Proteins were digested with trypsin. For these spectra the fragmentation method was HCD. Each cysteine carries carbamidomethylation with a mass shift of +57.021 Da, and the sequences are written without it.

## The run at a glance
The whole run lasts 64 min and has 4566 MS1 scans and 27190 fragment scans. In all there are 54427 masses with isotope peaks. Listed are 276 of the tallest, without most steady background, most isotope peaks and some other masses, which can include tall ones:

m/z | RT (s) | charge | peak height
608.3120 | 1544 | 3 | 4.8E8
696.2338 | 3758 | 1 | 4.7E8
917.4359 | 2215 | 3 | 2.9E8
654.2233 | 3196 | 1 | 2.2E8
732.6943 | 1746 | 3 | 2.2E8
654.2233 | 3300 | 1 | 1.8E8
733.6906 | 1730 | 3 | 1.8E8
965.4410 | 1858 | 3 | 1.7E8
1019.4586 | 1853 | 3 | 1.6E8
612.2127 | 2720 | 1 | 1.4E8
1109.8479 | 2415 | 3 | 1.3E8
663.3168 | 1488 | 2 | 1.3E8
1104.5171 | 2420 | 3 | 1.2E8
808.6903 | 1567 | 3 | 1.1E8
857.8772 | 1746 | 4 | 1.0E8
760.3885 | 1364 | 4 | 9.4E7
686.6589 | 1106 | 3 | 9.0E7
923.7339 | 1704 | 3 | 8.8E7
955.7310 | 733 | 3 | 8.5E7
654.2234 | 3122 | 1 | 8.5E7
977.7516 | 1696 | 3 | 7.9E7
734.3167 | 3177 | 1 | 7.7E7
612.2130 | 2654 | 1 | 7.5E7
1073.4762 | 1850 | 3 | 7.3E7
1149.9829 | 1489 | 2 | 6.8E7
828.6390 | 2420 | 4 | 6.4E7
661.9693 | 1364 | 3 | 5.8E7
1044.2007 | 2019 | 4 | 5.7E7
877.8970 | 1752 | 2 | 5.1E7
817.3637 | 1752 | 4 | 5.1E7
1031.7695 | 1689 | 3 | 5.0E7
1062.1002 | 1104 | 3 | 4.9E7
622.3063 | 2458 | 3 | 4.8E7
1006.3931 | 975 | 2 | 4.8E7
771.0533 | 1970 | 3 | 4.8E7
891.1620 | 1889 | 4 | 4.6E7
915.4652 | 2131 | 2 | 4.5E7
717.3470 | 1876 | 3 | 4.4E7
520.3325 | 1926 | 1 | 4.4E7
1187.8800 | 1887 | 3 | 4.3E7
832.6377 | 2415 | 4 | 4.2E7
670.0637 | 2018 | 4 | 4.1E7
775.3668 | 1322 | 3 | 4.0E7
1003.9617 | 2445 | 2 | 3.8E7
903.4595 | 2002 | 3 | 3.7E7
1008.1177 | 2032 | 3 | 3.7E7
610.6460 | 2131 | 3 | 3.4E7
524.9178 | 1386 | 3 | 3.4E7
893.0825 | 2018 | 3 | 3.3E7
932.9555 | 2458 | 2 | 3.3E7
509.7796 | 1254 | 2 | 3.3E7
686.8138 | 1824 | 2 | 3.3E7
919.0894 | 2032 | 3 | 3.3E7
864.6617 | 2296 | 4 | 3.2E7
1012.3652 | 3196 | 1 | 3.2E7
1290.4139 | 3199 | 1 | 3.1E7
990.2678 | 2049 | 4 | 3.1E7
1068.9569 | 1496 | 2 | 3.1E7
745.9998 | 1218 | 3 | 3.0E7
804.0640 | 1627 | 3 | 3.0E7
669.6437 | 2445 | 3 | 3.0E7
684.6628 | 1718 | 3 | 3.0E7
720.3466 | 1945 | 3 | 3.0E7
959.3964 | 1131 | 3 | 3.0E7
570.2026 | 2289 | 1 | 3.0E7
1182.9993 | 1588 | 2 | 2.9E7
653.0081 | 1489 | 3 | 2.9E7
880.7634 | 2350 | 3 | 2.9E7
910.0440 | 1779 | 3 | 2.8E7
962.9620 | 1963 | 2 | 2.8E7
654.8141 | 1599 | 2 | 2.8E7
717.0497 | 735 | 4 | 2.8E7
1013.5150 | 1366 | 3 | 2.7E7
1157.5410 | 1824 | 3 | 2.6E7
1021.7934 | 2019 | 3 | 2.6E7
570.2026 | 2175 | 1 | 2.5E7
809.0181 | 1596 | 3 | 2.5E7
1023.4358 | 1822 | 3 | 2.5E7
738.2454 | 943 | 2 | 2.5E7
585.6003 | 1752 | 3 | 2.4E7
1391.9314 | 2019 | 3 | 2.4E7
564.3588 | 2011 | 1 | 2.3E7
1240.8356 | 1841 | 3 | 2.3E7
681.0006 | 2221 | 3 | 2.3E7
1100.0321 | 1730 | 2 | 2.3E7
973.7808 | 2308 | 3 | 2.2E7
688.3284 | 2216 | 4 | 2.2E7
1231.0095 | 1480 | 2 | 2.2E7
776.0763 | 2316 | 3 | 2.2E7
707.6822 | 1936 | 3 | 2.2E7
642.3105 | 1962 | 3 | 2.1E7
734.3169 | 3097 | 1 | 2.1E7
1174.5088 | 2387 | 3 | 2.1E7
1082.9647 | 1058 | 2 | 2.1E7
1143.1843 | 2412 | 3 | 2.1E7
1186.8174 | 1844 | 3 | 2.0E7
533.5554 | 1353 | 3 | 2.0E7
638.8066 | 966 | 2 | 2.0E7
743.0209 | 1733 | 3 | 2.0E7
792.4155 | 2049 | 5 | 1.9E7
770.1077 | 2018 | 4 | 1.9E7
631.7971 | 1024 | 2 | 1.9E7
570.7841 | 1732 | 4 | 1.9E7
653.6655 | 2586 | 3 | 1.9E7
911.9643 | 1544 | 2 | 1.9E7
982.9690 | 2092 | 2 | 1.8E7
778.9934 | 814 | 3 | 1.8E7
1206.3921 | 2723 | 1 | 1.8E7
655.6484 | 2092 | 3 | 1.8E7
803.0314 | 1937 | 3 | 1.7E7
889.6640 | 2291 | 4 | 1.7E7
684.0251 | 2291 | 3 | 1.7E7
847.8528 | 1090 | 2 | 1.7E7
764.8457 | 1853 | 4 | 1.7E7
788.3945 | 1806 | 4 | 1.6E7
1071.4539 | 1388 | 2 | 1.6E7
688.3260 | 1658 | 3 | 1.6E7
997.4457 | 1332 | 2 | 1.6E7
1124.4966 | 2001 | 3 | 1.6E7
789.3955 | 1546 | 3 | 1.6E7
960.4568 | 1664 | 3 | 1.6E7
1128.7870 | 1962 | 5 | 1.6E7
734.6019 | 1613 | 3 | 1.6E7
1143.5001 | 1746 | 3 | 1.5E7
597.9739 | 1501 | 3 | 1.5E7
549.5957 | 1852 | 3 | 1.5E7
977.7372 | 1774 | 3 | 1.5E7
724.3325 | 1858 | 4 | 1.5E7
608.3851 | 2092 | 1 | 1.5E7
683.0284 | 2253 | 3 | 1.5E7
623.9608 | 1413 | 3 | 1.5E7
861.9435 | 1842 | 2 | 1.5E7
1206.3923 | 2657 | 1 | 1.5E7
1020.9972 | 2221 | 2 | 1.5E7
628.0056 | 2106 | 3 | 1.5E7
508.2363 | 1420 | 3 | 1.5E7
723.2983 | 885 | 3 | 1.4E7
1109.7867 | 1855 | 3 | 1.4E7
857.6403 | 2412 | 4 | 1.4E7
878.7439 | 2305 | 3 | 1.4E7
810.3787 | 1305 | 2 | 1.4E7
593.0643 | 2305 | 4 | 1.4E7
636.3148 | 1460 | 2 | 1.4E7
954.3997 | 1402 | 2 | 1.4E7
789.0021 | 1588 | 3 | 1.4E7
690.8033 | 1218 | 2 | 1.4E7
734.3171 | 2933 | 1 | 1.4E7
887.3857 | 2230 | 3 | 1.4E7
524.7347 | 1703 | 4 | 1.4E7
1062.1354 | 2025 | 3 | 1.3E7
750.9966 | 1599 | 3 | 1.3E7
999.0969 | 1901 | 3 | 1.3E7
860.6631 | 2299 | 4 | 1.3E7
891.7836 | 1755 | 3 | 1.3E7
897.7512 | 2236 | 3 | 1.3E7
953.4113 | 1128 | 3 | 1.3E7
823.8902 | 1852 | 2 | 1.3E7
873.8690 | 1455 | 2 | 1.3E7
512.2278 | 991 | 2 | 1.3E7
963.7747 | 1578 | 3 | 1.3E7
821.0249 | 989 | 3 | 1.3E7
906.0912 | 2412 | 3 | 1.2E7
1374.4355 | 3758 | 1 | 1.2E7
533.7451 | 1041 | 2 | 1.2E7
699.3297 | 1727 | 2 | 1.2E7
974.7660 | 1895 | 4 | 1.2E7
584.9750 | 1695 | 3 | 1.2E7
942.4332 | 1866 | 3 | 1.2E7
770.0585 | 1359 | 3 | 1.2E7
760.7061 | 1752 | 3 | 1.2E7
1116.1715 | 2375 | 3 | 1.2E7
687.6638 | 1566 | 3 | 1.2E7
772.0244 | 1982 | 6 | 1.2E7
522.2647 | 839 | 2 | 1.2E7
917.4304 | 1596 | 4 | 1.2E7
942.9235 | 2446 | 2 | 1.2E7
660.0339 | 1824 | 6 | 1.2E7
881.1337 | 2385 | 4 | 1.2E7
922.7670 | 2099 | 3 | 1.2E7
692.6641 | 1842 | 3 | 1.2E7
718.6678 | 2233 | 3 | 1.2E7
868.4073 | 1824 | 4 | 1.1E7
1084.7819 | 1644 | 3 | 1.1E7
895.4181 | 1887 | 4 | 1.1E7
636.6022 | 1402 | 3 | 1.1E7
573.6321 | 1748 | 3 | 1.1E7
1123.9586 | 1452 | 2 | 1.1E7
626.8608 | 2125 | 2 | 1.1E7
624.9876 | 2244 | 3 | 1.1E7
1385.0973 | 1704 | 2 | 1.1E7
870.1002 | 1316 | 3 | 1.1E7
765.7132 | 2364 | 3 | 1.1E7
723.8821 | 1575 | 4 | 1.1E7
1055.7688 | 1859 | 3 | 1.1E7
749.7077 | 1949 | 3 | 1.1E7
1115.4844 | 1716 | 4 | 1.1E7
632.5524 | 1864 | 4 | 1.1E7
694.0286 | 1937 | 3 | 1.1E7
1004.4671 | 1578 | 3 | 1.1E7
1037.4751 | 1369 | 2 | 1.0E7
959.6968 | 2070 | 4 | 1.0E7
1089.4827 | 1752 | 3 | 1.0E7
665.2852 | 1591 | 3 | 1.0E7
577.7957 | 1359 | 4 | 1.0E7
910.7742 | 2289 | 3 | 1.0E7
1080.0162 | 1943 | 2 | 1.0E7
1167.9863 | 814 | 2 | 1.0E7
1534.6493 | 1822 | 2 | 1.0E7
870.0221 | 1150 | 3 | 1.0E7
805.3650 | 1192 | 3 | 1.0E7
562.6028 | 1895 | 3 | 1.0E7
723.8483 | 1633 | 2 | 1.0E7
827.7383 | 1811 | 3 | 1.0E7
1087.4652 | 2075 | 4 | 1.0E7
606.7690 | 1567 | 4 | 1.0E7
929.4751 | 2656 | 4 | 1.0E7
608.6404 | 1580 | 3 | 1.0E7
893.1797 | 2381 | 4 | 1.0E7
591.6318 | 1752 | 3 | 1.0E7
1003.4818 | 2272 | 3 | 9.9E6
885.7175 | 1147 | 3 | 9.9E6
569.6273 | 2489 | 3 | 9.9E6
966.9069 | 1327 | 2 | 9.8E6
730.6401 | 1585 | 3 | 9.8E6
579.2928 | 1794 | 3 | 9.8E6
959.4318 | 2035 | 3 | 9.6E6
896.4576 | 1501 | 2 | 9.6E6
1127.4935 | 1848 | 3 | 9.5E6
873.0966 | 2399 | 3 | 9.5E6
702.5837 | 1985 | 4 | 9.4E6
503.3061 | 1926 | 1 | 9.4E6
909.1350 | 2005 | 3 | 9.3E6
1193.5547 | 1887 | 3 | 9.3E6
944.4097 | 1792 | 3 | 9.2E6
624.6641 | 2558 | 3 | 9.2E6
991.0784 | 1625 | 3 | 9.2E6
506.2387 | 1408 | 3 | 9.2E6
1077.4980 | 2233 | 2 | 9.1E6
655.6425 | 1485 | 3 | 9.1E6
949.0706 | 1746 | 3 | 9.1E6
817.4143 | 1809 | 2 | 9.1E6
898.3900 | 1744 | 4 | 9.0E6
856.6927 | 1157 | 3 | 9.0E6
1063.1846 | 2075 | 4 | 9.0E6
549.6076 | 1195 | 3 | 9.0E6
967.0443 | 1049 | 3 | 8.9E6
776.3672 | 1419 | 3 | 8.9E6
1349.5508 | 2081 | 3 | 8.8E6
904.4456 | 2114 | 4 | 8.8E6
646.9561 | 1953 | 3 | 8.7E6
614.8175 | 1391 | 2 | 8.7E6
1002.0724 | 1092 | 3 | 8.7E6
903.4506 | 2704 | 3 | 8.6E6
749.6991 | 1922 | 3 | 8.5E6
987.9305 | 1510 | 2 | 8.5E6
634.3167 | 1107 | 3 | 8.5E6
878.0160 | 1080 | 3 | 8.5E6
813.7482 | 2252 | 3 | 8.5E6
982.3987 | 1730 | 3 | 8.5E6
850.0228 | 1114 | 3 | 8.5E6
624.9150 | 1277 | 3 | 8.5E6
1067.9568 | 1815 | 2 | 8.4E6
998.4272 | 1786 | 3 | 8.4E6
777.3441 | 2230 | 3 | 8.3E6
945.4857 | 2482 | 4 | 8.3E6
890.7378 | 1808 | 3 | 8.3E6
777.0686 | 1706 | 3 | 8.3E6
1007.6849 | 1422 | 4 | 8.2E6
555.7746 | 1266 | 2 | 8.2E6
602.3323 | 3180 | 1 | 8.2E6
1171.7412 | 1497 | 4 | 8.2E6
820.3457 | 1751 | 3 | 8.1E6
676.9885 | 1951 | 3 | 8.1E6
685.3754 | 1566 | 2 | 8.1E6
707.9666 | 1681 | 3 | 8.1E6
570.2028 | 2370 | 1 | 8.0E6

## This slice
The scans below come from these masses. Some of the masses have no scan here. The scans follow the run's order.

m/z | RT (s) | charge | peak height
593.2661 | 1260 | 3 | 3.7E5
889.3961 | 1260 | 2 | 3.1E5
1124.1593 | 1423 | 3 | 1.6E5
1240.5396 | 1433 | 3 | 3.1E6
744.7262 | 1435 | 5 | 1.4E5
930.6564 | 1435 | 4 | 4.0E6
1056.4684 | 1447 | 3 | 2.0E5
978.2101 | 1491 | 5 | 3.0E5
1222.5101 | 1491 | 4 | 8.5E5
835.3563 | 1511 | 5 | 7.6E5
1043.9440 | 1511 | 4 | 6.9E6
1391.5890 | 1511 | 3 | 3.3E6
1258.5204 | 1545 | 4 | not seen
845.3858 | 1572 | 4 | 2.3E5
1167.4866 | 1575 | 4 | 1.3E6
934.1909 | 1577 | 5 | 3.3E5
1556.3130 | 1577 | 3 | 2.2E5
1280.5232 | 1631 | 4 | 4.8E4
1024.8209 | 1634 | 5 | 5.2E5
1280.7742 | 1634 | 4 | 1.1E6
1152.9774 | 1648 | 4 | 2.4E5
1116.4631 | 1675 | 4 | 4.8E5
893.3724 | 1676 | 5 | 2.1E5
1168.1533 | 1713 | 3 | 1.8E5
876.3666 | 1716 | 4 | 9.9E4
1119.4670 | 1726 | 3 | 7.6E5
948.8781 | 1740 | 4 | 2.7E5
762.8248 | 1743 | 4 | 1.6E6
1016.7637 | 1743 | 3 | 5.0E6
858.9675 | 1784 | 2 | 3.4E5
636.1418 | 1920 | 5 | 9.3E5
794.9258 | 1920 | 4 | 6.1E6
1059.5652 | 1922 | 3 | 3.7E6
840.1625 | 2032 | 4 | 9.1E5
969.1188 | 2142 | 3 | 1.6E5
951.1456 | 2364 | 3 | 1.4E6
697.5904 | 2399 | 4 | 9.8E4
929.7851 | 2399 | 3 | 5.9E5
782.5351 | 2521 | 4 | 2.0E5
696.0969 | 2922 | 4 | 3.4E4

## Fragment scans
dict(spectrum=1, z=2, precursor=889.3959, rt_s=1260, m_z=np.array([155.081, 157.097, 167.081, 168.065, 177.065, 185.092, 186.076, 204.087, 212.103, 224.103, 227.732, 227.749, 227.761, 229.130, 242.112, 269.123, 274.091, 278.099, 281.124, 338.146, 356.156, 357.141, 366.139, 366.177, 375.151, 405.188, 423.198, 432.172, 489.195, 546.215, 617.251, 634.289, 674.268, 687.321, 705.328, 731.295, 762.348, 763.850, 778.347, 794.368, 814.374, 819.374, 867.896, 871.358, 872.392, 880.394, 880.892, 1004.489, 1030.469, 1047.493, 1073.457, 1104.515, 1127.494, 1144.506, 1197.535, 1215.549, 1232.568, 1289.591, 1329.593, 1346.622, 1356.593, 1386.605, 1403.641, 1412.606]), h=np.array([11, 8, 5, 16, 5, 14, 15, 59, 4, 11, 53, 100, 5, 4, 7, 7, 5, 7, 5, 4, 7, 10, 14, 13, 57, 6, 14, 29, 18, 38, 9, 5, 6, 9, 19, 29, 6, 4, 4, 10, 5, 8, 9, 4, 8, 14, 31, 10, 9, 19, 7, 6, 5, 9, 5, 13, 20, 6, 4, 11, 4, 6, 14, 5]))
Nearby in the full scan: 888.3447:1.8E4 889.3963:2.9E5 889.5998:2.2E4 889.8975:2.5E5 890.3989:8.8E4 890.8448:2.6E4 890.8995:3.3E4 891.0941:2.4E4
Call: GPGPGGPGGAGGAR(+0.98)GGAGGGPSGD (90%)
Assigned peaks:
- 155.08: b2
- 157.10: int. PS-CO
- 167.08: int. PS-H2O
- 185.09: int. PS
- 212.10: b3
- 224.10: int. GPS-H2O
- 229.13: int. AR(+0.98)
- 242.11: int. GPS
- 269.12: int. GPGG
- 278.10: y3
- 357.14: y4-H2O
- 366.18: b5
- 375.15: y4
- 405.19: b6-H2O
- 423.20: b6
- 432.17: y5
- 489.20: y6
- 546.22: y7
- 617.25: y8
- 634.29: b9
- 674.27: y9
- 687.32: b10-H2O
- 705.33: b10
- 731.30: y10
- 762.35: b11
- 794.37: b22 2+
- 814.37: b23-NH3 2+
- 819.37: b12
- 871.36: y11-NH3
- 872.39: b13-H2O
- 880.39: precursor-H2O 2+
- 880.89: precursor-NH3 2+
- 1030.47: b14-NH3
- 1047.49: b14
- 1073.46: y14
- 1104.52: b15
- 1144.51: y15
- 1215.55: b17-NH3
- 1232.57: b17
- 1289.59: b18
- 1329.59: b19-NH3
- 1346.62: b19
- 1386.61: b20-NH3
- 1403.64: b20
- 1412.61: y19

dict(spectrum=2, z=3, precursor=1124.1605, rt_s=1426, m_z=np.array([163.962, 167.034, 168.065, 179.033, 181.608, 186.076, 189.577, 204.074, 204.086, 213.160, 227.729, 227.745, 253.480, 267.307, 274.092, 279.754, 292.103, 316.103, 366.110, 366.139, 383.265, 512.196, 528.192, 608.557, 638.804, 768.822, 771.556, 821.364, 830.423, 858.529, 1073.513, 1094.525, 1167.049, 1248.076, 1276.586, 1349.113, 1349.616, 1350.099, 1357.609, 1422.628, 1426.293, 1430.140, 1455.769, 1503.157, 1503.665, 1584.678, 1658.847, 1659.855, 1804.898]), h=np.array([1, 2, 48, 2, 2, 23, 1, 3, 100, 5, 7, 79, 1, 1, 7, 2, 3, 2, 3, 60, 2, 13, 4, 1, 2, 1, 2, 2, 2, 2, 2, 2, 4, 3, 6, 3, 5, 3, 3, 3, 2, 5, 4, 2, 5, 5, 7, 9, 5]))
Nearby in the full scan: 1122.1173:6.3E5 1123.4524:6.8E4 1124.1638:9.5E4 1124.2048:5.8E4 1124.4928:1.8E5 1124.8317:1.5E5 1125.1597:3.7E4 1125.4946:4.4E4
Call: unknown

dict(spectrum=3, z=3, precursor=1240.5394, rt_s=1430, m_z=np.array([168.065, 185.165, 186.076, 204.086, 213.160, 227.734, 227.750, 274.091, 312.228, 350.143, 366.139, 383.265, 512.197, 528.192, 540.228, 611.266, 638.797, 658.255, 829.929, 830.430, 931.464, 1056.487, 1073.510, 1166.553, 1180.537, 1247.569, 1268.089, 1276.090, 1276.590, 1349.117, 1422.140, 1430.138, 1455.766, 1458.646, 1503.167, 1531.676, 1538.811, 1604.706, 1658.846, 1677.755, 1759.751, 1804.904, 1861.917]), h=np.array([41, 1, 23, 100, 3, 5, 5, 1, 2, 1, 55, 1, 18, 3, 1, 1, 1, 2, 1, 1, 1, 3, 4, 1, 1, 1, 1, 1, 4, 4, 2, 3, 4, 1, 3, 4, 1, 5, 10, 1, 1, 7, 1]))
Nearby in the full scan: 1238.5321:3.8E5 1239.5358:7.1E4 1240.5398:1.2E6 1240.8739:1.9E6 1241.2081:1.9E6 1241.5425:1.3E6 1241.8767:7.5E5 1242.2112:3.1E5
Call: VLVAPPSEEANTTK plus an N-glycan near 2264 Da; its composition is open (90%)
Assigned peaks:
- 168.07: HexNAc-2H2O oxonium
- 185.17: a2
- 186.08: HexNAc-H2O oxonium
- 204.09: HexNAc oxonium
- 213.16: b2
- 312.23: b3
- 366.14: HexHexNAc oxonium
- 383.27: b4
- 512.20: HexHexNAcFuc oxonium
- 528.19: Hex2HexNAc oxonium
- 540.23: int. PPSEE
- 611.27: int. PPSEEA
- 829.93: Y1 2+
- 830.43: Y1 2+ isotope
- 931.46: Y2 2+
- 1056.49: y10-NH3
- 1073.51: y10
- 1455.77: Y0
- 1658.85: Y1
- 1804.90: Y1+Fuc
- 1861.92: Y2

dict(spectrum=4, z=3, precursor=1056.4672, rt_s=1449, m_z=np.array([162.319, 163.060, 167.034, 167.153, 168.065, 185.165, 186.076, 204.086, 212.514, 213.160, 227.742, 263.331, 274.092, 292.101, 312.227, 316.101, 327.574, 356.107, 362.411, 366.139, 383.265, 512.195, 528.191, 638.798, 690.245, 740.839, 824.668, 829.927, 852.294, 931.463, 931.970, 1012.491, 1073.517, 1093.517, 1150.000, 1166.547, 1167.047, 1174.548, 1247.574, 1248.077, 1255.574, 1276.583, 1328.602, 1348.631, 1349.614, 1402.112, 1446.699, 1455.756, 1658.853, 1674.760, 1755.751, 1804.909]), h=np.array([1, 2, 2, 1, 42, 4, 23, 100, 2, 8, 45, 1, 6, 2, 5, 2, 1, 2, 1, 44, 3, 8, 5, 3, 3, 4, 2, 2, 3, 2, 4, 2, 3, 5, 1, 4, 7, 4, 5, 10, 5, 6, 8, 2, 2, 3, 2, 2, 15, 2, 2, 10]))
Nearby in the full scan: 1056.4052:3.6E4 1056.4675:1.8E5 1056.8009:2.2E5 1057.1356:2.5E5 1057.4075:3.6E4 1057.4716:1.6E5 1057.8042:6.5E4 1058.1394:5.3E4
Call: VLVAPPSEEANTTK plus an N-glycan near 1712 Da; its composition is open (90%)
Assigned peaks:
- 168.07: HexNAc-2H2O oxonium
- 185.17: a2
- 186.08: HexNAc-H2O oxonium
- 204.09: HexNAc oxonium
- 213.16: b2
- 312.23: b3
- 366.14: HexHexNAc oxonium
- 383.27: b4
- 512.20: HexHexNAcFuc oxonium
- 528.19: Hex2HexNAc oxonium
- 829.93: Y1 2+
- 931.46: Y2 2+
- 931.97: Y2 2+ isotope
- 1012.49: Y3 2+
- 1073.52: y10
- 1093.52: Y4 2+
- 1174.55: Y5 2+
- 1455.76: Y0
- 1658.85: Y1
- 1804.91: Y1+Fuc

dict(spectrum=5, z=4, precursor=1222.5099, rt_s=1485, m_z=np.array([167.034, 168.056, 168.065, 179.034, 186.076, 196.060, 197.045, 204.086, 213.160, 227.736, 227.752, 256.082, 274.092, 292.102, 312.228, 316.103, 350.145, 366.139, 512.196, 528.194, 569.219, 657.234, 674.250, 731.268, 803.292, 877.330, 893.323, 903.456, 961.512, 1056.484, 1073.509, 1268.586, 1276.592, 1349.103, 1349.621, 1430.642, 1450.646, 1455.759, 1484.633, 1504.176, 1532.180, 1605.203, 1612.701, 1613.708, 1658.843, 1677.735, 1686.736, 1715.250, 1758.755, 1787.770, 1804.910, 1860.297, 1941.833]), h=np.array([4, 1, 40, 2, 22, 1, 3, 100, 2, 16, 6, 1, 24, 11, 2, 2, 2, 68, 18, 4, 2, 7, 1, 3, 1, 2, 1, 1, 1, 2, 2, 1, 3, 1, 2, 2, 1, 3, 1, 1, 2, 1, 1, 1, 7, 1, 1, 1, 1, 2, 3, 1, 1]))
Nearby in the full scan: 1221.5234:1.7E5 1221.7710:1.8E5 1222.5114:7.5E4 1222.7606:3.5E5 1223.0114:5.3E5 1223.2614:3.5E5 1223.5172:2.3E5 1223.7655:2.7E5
Call: VLVAPPSEEANTTK plus an N-glycan near 3430 Da; its composition is open, taking the precursor as the M+1 isotope peak (90%)
Assigned peaks:
- 168.07: HexNAc-2H2O oxonium
- 186.08: HexNAc-H2O oxonium
- 204.09: HexNAc oxonium
- 213.16: b2
- 274.09: NeuAc-H2O oxonium
- 292.10: NeuAc oxonium
- 312.23: b3
- 366.14: HexHexNAc oxonium
- 512.20: HexHexNAcFuc oxonium
- 528.19: Hex2HexNAc oxonium
- 657.23: HexHexNAcNeuAc oxonium
- 1056.48: y10-NH3
- 1073.51: y10
- 1455.76: Y0
- 1658.84: Y1
- 1804.91: Y1+Fuc

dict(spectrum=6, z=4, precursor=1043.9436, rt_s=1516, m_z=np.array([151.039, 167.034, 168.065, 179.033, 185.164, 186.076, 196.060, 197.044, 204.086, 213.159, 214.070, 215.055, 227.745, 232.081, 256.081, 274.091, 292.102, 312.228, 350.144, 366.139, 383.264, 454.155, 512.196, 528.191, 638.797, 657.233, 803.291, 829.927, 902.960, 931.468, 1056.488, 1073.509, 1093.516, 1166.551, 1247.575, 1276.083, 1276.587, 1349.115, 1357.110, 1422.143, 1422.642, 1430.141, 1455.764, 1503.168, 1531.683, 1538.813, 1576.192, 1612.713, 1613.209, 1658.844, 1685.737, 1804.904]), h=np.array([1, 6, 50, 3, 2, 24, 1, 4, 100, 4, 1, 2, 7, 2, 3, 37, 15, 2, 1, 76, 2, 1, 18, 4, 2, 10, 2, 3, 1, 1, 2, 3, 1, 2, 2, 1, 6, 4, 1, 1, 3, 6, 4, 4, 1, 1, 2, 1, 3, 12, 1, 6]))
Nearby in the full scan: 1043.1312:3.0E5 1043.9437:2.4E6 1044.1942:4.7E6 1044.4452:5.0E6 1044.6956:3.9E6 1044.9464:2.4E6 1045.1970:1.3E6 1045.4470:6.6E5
Call: VLVAPPSEEAN(+2715.96)TTK at M+1 (90%)
Assigned peaks:
- 168.07: HexNAc-2H2O oxonium
- 185.16: a2
- 186.08: HexNAc-H2O oxonium
- 204.09: HexNAc oxonium
- 213.16: b2
- 274.09: NeuAc-H2O oxonium
- 292.10: NeuAc oxonium
- 312.23: b3
- 366.14: HexHexNAc oxonium
- 383.26: b4
- 512.20: HexHexNAcFuc oxonium
- 528.19: Hex2HexNAc oxonium
- 657.23: HexHexNAcNeuAc oxonium
- 829.93: Y1 2+
- 902.96: Y1+Fuc 2+
- 931.47: Y2 2+
- 1056.49: y10-NH3
- 1073.51: y10
- 1093.52: Y4 2+
- 1455.76: Y0
- 1658.84: Y1
- 1804.90: Y1+Fuc

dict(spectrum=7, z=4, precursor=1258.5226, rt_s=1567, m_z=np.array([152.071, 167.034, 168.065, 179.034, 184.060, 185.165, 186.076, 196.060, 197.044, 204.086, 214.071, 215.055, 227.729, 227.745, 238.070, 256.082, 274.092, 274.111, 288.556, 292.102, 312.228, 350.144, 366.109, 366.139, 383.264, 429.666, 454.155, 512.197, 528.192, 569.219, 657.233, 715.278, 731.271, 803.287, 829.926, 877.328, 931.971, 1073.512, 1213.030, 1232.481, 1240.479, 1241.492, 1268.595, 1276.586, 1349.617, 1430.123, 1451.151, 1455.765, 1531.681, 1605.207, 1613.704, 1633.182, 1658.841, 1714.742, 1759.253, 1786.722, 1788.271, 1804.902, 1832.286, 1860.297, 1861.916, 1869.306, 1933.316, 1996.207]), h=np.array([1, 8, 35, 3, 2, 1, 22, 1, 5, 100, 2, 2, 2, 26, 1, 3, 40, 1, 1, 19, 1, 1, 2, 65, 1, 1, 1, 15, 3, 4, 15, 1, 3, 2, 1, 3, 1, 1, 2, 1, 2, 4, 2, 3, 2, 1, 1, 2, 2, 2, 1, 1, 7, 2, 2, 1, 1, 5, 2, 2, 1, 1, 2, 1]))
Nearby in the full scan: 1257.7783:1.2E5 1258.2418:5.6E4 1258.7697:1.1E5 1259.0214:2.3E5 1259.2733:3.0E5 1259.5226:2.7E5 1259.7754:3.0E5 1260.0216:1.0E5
Call: not identified

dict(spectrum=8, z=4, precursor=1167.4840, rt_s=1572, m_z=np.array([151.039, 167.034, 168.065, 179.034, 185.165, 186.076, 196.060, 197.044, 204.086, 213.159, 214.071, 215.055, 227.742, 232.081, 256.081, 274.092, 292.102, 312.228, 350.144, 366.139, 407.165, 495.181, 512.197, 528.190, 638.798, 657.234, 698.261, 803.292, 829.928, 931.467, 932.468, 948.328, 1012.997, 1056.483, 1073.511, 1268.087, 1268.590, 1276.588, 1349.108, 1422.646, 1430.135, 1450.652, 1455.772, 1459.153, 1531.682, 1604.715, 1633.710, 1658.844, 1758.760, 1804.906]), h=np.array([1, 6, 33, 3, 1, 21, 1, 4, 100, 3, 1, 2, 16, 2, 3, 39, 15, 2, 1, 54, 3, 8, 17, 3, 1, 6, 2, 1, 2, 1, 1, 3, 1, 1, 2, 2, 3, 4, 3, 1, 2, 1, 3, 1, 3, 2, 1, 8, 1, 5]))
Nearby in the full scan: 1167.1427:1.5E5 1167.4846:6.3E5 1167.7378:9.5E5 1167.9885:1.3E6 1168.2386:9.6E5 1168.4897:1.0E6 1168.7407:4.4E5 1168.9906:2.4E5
Call: VLVAPPSEEAN(+3210.14)TTK at M+1 (90%)
Assigned peaks:
- 168.07: HexNAc-2H2O oxonium
- 185.17: a2
- 186.08: HexNAc-H2O oxonium
- 204.09: HexNAc oxonium
- 213.16: b2
- 274.09: NeuAc-H2O oxonium
- 292.10: NeuAc oxonium
- 312.23: b3
- 366.14: HexHexNAc oxonium
- 512.20: HexHexNAcFuc oxonium
- 528.19: Hex2HexNAc oxonium
- 657.23: HexHexNAcNeuAc oxonium
- 829.93: Y1 2+
- 931.47: Y2 2+
- 1056.48: y10-NH3
- 1073.51: y10
- 1455.77: Y0
- 1658.84: Y1
- 1804.91: Y1+Fuc

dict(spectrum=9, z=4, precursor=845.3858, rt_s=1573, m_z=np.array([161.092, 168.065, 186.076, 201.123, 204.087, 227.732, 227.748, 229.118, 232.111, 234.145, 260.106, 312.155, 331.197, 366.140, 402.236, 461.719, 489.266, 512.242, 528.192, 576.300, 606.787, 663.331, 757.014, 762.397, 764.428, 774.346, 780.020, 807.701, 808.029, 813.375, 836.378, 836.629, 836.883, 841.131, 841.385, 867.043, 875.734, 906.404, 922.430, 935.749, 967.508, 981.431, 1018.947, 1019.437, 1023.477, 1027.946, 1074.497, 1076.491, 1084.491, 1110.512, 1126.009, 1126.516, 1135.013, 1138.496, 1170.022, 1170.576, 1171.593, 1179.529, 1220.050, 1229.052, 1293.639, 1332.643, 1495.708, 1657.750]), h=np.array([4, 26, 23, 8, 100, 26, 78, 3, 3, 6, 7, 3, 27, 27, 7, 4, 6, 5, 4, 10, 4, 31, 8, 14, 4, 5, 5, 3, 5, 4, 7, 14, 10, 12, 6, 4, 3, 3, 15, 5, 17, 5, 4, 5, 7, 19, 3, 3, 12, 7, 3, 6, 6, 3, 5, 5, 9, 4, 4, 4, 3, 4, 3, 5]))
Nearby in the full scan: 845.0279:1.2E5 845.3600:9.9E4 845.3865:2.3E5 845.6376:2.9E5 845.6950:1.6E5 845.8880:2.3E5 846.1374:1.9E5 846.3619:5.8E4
Call: EVTSAHTAEETTGSNHSSLDLTSTCVSSSAPSK (90%)
Assigned peaks:
- 201.12: a2
- 229.12: b2
- 234.15: y2
- 312.16: b3-H2O
- 331.20: y3
- 402.24: y4
- 461.72: y9 2+
- 489.27: y5
- 512.24: y10 2+
- 576.30: y6
- 663.33: y7
- 757.01: b22 3+
- 762.40: y8
- 841.13: precursor-NH3 4+
- 841.39: precursor-NH3 4+ isotope
- 922.43: y9
- 1018.95: b20-H2O 2+
- 1019.44: b20-NH3 2+
- 1023.48: y10
- 1027.95: b20 2+
- 1084.49: b21 2+
- 1110.51: y11
- 1126.01: b22-H2O 2+
- 1126.52: b22-H2O 2+ isotope
- 1135.01: b22 2+
- 1138.50: b11-H2O
- 1170.02: b23-NH3 2+
- 1220.05: b24-H2O 2+
- 1229.05: b24 2+

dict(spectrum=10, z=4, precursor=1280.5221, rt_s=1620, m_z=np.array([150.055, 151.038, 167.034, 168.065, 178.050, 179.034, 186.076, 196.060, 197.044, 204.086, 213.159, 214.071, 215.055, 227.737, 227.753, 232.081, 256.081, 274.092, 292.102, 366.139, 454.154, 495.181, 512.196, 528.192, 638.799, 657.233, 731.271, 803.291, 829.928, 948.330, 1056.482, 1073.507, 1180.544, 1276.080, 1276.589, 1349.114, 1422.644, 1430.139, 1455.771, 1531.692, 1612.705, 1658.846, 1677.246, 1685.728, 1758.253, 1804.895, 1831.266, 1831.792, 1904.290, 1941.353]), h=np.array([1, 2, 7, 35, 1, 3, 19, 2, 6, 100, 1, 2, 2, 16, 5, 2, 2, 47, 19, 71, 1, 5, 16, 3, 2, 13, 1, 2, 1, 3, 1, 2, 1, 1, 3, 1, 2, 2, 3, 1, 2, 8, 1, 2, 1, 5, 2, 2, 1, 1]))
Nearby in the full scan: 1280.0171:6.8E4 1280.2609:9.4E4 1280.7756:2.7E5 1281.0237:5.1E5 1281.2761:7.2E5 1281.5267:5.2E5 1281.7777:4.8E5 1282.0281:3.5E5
Call: no reliable match

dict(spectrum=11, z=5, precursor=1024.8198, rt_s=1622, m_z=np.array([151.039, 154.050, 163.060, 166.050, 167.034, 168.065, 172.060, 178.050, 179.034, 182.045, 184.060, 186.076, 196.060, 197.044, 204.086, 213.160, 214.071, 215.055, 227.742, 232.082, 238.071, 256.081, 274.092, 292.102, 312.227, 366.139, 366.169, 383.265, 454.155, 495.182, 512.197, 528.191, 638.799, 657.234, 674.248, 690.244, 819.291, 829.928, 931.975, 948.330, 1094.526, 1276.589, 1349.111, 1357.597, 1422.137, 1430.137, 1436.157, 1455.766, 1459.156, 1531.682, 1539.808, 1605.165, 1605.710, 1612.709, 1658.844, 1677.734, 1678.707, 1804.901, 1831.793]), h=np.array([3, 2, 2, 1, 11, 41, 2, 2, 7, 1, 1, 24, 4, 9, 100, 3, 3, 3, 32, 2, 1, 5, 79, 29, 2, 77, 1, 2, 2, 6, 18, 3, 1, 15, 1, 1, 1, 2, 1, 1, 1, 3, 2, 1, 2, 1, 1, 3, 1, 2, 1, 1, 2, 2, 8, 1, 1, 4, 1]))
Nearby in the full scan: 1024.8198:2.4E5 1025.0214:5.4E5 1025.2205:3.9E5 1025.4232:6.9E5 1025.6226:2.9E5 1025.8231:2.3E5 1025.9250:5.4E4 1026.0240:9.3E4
Call: VLVAPPSEEAN(+3663.29)TTK at M+1 (90%)
Assigned peaks:
- 168.07: HexNAc-2H2O oxonium
- 186.08: HexNAc-H2O oxonium
- 204.09: HexNAc oxonium
- 213.16: b2
- 274.09: NeuAc-H2O oxonium
- 292.10: NeuAc oxonium
- 312.23: b3
- 366.14: HexHexNAc oxonium
- 383.27: b4
- 512.20: HexHexNAcFuc oxonium
- 528.19: Hex2HexNAc oxonium
- 657.23: HexHexNAcNeuAc oxonium
- 829.93: Y1 2+
- 1455.77: Y0
- 1658.84: Y1
- 1804.90: Y1+Fuc

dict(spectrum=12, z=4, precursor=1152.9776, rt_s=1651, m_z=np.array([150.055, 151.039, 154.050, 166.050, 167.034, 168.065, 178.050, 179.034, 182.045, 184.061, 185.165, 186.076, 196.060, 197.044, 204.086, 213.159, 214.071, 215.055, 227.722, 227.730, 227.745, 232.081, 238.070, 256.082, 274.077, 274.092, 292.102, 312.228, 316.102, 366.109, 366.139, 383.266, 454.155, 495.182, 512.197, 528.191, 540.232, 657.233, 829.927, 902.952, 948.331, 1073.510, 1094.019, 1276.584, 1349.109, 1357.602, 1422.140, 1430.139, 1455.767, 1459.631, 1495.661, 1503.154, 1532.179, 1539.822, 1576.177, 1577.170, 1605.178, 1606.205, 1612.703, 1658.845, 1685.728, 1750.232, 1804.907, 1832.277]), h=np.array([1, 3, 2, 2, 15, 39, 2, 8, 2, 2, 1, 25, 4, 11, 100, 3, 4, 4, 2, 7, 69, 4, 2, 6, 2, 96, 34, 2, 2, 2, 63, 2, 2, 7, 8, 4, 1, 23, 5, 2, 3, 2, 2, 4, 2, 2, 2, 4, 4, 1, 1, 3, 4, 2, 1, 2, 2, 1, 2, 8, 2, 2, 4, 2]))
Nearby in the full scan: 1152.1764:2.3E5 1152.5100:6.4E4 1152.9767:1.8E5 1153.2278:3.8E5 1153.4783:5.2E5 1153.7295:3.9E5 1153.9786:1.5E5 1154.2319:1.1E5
Call: VLVAPPSEEANTTK plus an N-glycan near 3153 Da; its composition is open (90%)
Assigned peaks:
- 168.07: HexNAc-2H2O oxonium
- 185.17: a2
- 186.08: HexNAc-H2O oxonium
- 204.09: HexNAc oxonium
- 213.16: b2
- 274.09: NeuAc-H2O oxonium
- 292.10: NeuAc oxonium
- 312.23: b3
- 366.14: HexHexNAc oxonium
- 383.27: b4
- 512.20: HexHexNAcFuc oxonium
- 528.19: Hex2HexNAc oxonium
- 540.23: int. PPSEE
- 657.23: HexHexNAcNeuAc oxonium
- 829.93: Y1 2+
- 902.95: Y1+Fuc 2+
- 1073.51: y10
- 1455.77: Y0
- 1658.85: Y1
- 1804.91: Y1+Fuc

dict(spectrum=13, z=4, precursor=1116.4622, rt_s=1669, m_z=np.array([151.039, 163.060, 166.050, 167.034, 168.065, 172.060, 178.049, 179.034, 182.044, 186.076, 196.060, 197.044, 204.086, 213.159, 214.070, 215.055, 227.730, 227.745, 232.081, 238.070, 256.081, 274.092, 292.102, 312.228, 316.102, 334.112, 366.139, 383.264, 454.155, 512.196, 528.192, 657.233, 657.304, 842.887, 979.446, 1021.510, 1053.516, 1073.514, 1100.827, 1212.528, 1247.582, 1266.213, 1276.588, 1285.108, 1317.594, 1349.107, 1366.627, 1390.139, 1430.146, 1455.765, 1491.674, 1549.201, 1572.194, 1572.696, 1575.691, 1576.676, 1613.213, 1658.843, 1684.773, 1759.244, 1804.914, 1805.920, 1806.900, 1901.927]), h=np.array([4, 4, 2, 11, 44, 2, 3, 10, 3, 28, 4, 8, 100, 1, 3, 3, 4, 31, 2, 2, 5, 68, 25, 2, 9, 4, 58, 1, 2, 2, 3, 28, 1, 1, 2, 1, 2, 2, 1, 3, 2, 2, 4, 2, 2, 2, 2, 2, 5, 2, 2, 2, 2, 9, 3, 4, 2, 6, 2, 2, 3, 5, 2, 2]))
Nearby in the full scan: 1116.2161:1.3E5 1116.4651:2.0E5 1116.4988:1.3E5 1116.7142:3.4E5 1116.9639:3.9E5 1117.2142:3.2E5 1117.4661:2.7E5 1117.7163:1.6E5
Call: VLVAPPSEEAN(+3007.06)TTK (90%)
Assigned peaks:
- 168.07: HexNAc-2H2O oxonium
- 186.08: HexNAc-H2O oxonium
- 204.09: HexNAc oxonium
- 213.16: b2
- 274.09: NeuAc-H2O oxonium
- 292.10: NeuAc oxonium
- 312.23: b3
- 366.14: HexHexNAc oxonium
- 383.26: b4
- 512.20: HexHexNAcFuc oxonium
- 528.19: Hex2HexNAc oxonium
- 657.23: HexHexNAcNeuAc oxonium
- 1073.51: y10
- 1455.77: Y0
- 1658.84: Y1
- 1804.91: Y1+Fuc
- 1805.92: Y1+Fuc isotope

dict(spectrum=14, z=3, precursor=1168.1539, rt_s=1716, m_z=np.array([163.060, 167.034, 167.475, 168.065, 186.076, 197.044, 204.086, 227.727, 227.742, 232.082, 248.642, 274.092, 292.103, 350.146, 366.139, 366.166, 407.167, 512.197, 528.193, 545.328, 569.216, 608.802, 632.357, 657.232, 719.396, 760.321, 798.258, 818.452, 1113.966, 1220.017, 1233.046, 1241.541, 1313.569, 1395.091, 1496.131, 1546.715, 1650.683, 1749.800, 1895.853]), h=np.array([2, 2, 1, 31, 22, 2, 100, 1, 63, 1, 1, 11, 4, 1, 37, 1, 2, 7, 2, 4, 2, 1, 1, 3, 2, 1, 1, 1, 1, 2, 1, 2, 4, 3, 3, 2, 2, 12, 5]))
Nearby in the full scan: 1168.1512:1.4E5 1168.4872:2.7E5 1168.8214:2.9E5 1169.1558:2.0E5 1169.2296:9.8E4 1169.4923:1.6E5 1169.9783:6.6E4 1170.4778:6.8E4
Call: GNYSCFVSSPSITK with an N-glycan of about 1956 Da, composition not settled (90%)
Assigned peaks:
- 168.07: HexNAc-2H2O oxonium
- 186.08: HexNAc-H2O oxonium
- 204.09: HexNAc oxonium
- 366.14: HexHexNAc oxonium
- 512.20: HexHexNAcFuc oxonium
- 528.19: Hex2HexNAc oxonium
- 545.33: y5
- 632.36: y6
- 719.40: y7
- 818.45: y8
- 1220.02: Y5 2+
- 1546.72: Y0
- 1749.80: Y1
- 1895.85: Y1+Fuc

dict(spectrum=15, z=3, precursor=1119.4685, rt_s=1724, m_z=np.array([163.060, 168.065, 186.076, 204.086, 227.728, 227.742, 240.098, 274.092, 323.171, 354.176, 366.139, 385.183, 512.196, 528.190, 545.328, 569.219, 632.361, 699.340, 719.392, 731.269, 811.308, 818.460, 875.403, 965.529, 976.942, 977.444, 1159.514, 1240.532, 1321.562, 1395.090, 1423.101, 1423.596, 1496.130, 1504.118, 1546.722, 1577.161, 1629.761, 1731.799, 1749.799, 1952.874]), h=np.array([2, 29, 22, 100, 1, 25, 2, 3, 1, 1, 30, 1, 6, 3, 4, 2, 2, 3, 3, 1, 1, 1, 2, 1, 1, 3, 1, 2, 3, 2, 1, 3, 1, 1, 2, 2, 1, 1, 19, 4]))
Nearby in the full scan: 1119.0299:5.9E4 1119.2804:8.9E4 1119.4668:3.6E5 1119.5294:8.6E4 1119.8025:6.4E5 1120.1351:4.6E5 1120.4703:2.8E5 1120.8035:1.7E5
Call: GN(+1809.67)YSCFVSSPSITK (90%)
Assigned peaks:
- 168.07: HexNAc-2H2O oxonium
- 186.08: HexNAc-H2O oxonium
- 204.09: HexNAc oxonium
- 366.14: HexHexNAc oxonium
- 512.20: HexHexNAcFuc oxonium
- 528.19: Hex2HexNAc oxonium
- 545.33: y5
- 632.36: y6
- 719.39: y7
- 811.31: b7-NH3
- 818.46: y8
- 875.40: Y1 2+
- 965.53: y9
- 976.94: Y2 2+
- 977.44: Y2 2+ isotope
- 1546.72: Y0
- 1749.80: Y1
- 1952.87: Y2

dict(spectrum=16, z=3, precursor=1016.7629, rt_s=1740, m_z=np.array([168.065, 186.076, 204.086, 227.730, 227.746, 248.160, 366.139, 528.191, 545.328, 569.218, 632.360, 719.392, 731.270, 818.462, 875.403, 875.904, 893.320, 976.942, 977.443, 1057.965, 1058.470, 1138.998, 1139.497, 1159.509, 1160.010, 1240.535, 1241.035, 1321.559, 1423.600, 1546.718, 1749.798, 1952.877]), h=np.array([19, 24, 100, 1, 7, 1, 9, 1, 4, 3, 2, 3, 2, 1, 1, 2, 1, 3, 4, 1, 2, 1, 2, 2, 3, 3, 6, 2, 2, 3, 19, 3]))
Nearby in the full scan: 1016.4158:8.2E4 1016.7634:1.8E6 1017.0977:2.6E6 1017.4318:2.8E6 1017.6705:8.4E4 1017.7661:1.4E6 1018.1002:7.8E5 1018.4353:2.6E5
Call: GN(+1501.56)YSCFVSSPSITK (90%)
Assigned peaks:
- 168.07: HexNAc-2H2O oxonium
- 186.08: HexNAc-H2O oxonium
- 204.09: HexNAc oxonium
- 248.16: y2
- 366.14: HexHexNAc oxonium
- 528.19: Hex2HexNAc oxonium
- 545.33: y5
- 632.36: y6
- 719.39: y7
- 818.46: y8
- 875.40: Y1 2+
- 875.90: Y1 2+ isotope
- 976.94: Y2 2+
- 977.44: Y2 2+ isotope
- 1057.97: Y3 2+
- 1058.47: Y3 2+ isotope
- 1139.00: Y4 2+
- 1139.50: Y4 2+ isotope
- 1546.72: Y0
- 1749.80: Y1
- 1952.88: Y2

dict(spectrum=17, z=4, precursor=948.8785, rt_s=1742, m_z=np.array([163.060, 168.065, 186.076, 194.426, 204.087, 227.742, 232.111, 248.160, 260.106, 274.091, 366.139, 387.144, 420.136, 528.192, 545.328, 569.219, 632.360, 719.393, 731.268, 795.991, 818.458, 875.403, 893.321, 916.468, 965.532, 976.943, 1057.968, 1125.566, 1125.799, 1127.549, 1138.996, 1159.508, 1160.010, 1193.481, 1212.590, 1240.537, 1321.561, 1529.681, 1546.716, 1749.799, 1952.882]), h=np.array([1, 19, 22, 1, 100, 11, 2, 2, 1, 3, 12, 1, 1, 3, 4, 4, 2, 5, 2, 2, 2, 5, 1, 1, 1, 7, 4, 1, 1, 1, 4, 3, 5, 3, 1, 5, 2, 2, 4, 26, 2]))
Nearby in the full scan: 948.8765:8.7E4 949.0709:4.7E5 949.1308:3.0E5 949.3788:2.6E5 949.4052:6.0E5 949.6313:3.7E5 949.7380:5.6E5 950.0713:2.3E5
Call: GNYSCFVSSPSITK plus an N-glycan near 2246 Da; its composition is open (90%)
Assigned peaks:
- 168.07: HexNAc-2H2O oxonium
- 186.08: HexNAc-H2O oxonium
- 204.09: HexNAc oxonium
- 248.16: y2
- 274.09: NeuAc-H2O oxonium
- 366.14: HexHexNAc oxonium
- 528.19: Hex2HexNAc oxonium
- 545.33: y5
- 632.36: y6
- 719.39: y7
- 818.46: y8
- 875.40: Y1 2+
- 965.53: y9
- 976.94: Y2 2+
- 1057.97: Y3 2+
- 1125.57: y10
- 1139.00: Y4 2+
- 1212.59: y11
- 1546.72: Y0
- 1749.80: Y1
- 1952.88: Y2

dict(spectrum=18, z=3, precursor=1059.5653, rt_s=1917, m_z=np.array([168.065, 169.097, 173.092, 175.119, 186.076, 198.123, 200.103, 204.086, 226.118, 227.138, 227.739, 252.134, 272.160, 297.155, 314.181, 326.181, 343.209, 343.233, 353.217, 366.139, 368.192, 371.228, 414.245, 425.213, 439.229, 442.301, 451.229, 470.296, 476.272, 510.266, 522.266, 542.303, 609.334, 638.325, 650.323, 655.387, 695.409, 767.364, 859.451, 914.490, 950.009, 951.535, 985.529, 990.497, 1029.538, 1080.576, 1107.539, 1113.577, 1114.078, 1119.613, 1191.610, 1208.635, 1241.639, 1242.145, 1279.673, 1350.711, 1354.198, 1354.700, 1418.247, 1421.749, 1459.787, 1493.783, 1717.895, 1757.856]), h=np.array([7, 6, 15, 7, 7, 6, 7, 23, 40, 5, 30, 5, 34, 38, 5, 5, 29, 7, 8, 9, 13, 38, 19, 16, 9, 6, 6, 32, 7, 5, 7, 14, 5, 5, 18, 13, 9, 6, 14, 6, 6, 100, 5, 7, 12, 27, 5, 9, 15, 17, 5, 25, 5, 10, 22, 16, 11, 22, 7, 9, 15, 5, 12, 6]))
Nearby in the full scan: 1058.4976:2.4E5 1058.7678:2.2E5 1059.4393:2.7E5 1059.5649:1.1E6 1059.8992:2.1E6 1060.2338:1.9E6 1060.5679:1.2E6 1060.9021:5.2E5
Call: TAVVVPQPQAQPATAPQAAAAQEPAQIQAPAR (99%)
Assigned peaks:
- 169.10: int. PA
- 173.09: b2
- 175.12: y1
- 198.12: int. PQ-CO
- 200.10: int. QA
- 226.12: int. PQ
- 272.16: b3
- 297.16: int. PQA
- 326.18: y3-NH3
- 343.21: y3
- 343.23: a4
- 353.22: b4-H2O
- 368.19: int. AQPA
- 371.23: b4
- 414.25: y4
- 425.21: int. QPQA
- 439.23: int. PQAAA
- 442.30: a5
- 451.23: int. PQPQ
- 470.30: b5
- 476.27: y9 2+
- 510.27: int. PQAAAA
- 522.27: int. PQPQA
- 542.30: y5
- 609.33: int. PAQIQA
- 650.32: int. PQPQAQ
- 655.39: y6
- 695.41: b7
- 859.45: y17 2+
- 951.54: y9
- 1029.54: y21 2+
- 1080.58: y10
- 1119.61: b11
- 1191.61: y11-NH3
- 1208.64: y11
- 1241.64: y25 2+
- 1242.15: y25 2+ isotope
- 1279.67: y12
- 1350.71: y13
- 1354.20: y27 2+
- 1354.70: y27 2+ isotope
- 1421.75: y14
- 1459.79: b15
- 1493.78: y30-H2O 2+
- 1717.90: y17

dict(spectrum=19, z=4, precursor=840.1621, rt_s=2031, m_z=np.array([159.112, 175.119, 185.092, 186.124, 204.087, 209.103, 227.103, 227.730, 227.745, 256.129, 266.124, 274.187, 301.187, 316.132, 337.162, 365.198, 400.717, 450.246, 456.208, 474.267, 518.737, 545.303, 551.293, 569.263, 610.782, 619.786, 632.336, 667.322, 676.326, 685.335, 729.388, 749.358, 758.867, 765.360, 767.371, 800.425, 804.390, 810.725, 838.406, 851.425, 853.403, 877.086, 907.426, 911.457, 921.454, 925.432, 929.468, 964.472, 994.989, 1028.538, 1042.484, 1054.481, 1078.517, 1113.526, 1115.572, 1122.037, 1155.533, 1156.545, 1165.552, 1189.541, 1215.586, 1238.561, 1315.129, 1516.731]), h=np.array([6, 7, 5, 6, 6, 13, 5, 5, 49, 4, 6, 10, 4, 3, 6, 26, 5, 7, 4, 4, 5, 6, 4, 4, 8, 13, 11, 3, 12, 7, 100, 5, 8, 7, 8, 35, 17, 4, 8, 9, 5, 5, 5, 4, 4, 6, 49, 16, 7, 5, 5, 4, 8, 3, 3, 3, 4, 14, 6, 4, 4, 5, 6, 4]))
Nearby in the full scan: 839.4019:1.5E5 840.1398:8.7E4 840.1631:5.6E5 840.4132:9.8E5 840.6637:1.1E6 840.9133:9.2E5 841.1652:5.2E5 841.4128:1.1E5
Call: AHGALTSEASETTLFGKPEPMSSVEAPSAAEVR (99%)
Assigned peaks:
- 175.12: y1
- 185.09: int. PS
- 186.12: int. GK
- 209.10: b2
- 227.10: int. PE
- 256.13: int. APS
- 266.12: b3
- 274.19: y2
- 316.13: int. PMS
- 337.16: b4
- 365.20: y7 2+
- 400.72: y8 2+
- 450.25: b5
- 456.21: int. PSAAE
- 474.27: y4
- 518.74: b11-H2O 2+
- 545.30: y5
- 551.29: b6
- 569.26: b12-H2O 2+
- 619.79: b13-H2O 2+
- 632.34: y6
- 667.32: y13 2+
- 676.33: b14-H2O 2+
- 685.34: b14 2+
- 729.39: y7
- 749.36: b8-H2O
- 758.87: b15 2+
- 767.37: b8
- 800.43: y8
- 838.41: b9
- 851.43: b17 2+
- 853.40: b25 3+
- 877.09: b26 3+
- 911.46: y9-H2O
- 921.45: y18 2+
- 925.43: b10
- 929.47: y9
- 964.47: b19 2+
- 994.99: y19 2+
- 1028.54: y10
- 1054.48: b11
- 1078.52: b21 2+
- 1113.53: b22-NH3 2+
- 1115.57: y11
- 1122.04: b22 2+
- 1155.53: b12
- 1156.55: b23-H2O 2+
- 1165.55: b23 2+
- 1238.56: b13-H2O
- 1315.13: b26 2+
- 1516.73: b15

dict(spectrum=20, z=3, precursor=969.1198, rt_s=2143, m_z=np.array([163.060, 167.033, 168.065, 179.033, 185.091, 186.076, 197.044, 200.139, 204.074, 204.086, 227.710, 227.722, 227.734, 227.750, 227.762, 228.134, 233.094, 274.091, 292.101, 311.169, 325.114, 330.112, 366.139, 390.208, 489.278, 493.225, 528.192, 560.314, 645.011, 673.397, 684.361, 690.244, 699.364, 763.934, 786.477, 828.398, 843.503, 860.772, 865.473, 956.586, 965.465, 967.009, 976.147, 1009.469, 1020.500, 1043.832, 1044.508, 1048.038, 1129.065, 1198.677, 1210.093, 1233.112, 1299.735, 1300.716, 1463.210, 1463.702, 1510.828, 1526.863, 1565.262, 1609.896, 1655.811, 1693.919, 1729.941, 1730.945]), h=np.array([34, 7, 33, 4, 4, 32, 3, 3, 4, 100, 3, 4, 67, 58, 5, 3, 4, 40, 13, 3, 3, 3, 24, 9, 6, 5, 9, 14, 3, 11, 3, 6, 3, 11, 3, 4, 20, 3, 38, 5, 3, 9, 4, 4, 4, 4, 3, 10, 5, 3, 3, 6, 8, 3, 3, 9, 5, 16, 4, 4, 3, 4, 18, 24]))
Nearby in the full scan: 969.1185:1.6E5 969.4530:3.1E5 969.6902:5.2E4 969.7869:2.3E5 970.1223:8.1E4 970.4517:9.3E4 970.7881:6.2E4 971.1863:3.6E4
Call: NLTNQLGLLAVNTR with an N-glycan of about 1378 Da, composition not settled (90%)
Assigned peaks:
- 168.07: HexNAc-2H2O oxonium
- 186.08: HexNAc-H2O oxonium
- 200.14: a2
- 204.09: HexNAc oxonium
- 228.13: b2
- 311.17: b3-H2O
- 366.14: HexHexNAc oxonium
- 390.21: y3
- 489.28: y4
- 528.19: Hex2HexNAc oxonium
- 560.31: y5
- 645.01: Y2 3+
- 673.40: y6
- 684.36: b6
- 763.93: Y0 2+
- 786.48: y7
- 843.50: y8
- 865.47: Y1 2+
- 956.59: y9
- 967.01: Y2 2+
- 1048.04: Y3 2+
- 1129.07: Y4 2+
- 1198.68: y11
- 1210.09: Y5 2+
- 1299.74: y12
- 1526.86: Y0
- 1729.94: Y1
- 1730.95: Y1 isotope

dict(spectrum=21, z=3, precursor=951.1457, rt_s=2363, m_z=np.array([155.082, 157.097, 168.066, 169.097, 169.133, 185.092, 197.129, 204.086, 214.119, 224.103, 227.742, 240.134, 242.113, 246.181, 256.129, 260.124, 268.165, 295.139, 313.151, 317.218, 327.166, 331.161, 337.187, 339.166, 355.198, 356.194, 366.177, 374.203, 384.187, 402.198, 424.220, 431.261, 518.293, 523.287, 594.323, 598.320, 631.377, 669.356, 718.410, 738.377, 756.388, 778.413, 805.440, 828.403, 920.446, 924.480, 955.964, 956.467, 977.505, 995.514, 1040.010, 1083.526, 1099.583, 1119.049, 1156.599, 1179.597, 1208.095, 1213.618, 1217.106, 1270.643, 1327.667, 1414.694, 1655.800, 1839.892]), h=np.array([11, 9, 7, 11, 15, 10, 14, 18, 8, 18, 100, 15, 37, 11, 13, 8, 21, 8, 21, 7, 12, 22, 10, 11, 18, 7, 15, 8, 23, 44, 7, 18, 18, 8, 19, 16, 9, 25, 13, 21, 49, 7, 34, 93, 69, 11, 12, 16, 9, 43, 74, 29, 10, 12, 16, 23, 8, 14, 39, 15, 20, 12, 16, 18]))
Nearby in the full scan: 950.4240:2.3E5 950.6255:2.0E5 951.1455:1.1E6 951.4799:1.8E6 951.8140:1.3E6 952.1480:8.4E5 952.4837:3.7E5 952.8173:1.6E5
Call: no reliable match

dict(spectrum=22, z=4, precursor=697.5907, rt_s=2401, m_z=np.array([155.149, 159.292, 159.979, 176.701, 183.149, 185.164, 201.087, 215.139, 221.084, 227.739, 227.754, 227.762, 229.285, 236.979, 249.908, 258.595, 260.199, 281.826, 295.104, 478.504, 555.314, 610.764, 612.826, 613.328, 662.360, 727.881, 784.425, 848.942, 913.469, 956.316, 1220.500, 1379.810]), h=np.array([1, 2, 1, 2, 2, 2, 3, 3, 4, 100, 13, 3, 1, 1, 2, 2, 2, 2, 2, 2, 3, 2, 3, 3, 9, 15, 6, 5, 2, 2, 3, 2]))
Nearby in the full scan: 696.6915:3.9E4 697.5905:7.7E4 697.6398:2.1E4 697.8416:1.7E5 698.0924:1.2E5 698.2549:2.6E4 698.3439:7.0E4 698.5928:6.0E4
Call: LNFNSEGEAEELMVDNWRPAQPLK (90%)
Assigned peaks:
- 260.20: y2
- 555.31: y9 2+
- 612.83: y10 2+
- 613.33: y10 2+ isotope
- 662.36: y11 2+
- 727.88: y12 2+
- 784.43: y13 2+
- 848.94: y14 2+
- 913.47: y15 2+
- 1220.50: b11

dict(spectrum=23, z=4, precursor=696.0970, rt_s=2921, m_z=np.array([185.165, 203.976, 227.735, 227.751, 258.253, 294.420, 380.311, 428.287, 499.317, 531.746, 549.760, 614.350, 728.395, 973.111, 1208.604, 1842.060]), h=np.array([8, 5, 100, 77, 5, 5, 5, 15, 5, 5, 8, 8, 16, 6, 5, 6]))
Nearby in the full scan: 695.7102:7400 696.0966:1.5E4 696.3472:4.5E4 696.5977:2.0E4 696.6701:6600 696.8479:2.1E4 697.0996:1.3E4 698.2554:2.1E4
Call: IVEFLQSFDEITAMTGDGVNDAPALK (60%)
Assigned peaks:
- 185.17: a2
- 428.29: y4
- 614.35: y6
- 728.40: y7

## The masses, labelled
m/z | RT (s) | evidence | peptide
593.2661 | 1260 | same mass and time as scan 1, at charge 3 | GPGPGGPGGAGGAR(+0.98)GGAGGGPSGD
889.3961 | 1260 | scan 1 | GPGPGGPGGAGGAR(+0.98)GGAGGGPSGD
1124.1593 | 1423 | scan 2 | not assigned
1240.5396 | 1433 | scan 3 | VLVAPPSEEANTTK with an N-glycan of about 2264 Da, composition not settled
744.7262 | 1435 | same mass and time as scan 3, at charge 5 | VLVAPPSEEANTTK with an N-glycan of about 2264 Da, composition not settled
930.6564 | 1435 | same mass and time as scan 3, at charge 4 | VLVAPPSEEANTTK plus an N-glycan near 2264 Da; its composition is open
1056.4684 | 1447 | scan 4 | VLVAPPSEEANTTK, glycosylated (about 1712 Da of glycan, composition uncertain)
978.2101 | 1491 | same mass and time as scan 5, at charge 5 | VLVAPPSEEANTTK with an N-glycan of about 3430 Da, composition not settled, taking the precursor as the M+1 isotope peak
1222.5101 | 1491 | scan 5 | VLVAPPSEEANTTK plus an N-glycan near 3430 Da; its composition is open, taking the precursor as the M+1 isotope peak
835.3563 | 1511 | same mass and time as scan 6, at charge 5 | VLVAPPSEEAN(+2715.96)TTK at M+1
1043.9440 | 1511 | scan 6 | VLVAPPSEEAN(+2715.96)TTK at M+1
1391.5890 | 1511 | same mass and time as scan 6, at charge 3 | VLVAPPSEEAN(+2715.96)TTK at M+1
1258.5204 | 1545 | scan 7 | not assigned
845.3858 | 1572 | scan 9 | EVTSAHTAEETTGSNHSSLDLTSTCVSSSAPSK
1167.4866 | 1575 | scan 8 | VLVAPPSEEAN(+3210.14)TTK at M+1
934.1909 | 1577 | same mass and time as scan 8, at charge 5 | VLVAPPSEEAN(+3210.14)TTK at M+1
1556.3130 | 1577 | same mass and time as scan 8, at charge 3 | VLVAPPSEEAN(+3210.14)TTK at M+1
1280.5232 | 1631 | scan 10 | not assigned
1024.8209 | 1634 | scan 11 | VLVAPPSEEAN(+3663.29)TTK at M+1
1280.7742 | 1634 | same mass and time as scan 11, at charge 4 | VLVAPPSEEAN(+3663.29)TTK at M+1
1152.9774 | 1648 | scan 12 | VLVAPPSEEANTTK, glycosylated (about 3153 Da of glycan, composition uncertain)
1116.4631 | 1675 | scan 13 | VLVAPPSEEAN(+3007.06)TTK
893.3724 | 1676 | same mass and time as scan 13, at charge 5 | VLVAPPSEEAN(+3007.06)TTK
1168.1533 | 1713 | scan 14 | GNYSCFVSSPSITK carrying about 1956 Da of N-glycan of unsettled composition
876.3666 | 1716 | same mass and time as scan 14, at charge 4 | GNYSCFVSSPSITK plus an N-glycan near 1956 Da; its composition is open
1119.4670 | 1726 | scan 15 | GN(+1809.67)YSCFVSSPSITK
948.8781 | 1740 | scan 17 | GNYSCFVSSPSITK with an N-glycan of about 2246 Da, composition not settled
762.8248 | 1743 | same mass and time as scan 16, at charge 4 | GN(+1501.56)YSCFVSSPSITK
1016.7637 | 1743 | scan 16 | GN(+1501.56)YSCFVSSPSITK
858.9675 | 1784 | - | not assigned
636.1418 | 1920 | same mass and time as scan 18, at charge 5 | TAVVVPQPQAQPATAPQAAAAQEPAQIQAPAR
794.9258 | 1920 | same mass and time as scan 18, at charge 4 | TAVVVPQPQAQPATAPQAAAAQEPAQIQAPAR
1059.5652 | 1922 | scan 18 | TAVVVPQPQAQPATAPQAAAAQEPAQIQAPAR
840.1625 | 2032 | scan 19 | AHGALTSEASETTLFGKPEPMSSVEAPSAAEVR
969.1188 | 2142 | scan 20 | NLTNQLGLLAVNTR plus an N-glycan near 1378 Da; its composition is open
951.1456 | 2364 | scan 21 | not assigned
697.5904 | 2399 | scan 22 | LNFNSEGEAEELMVDNWRPAQPLK
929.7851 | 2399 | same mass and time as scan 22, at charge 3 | LNFNSEGEAEELMVDNWRPAQPLK
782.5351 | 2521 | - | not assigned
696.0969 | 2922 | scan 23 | IVEFLQSFDEITAMTGDGVNDAPALK (uncertain)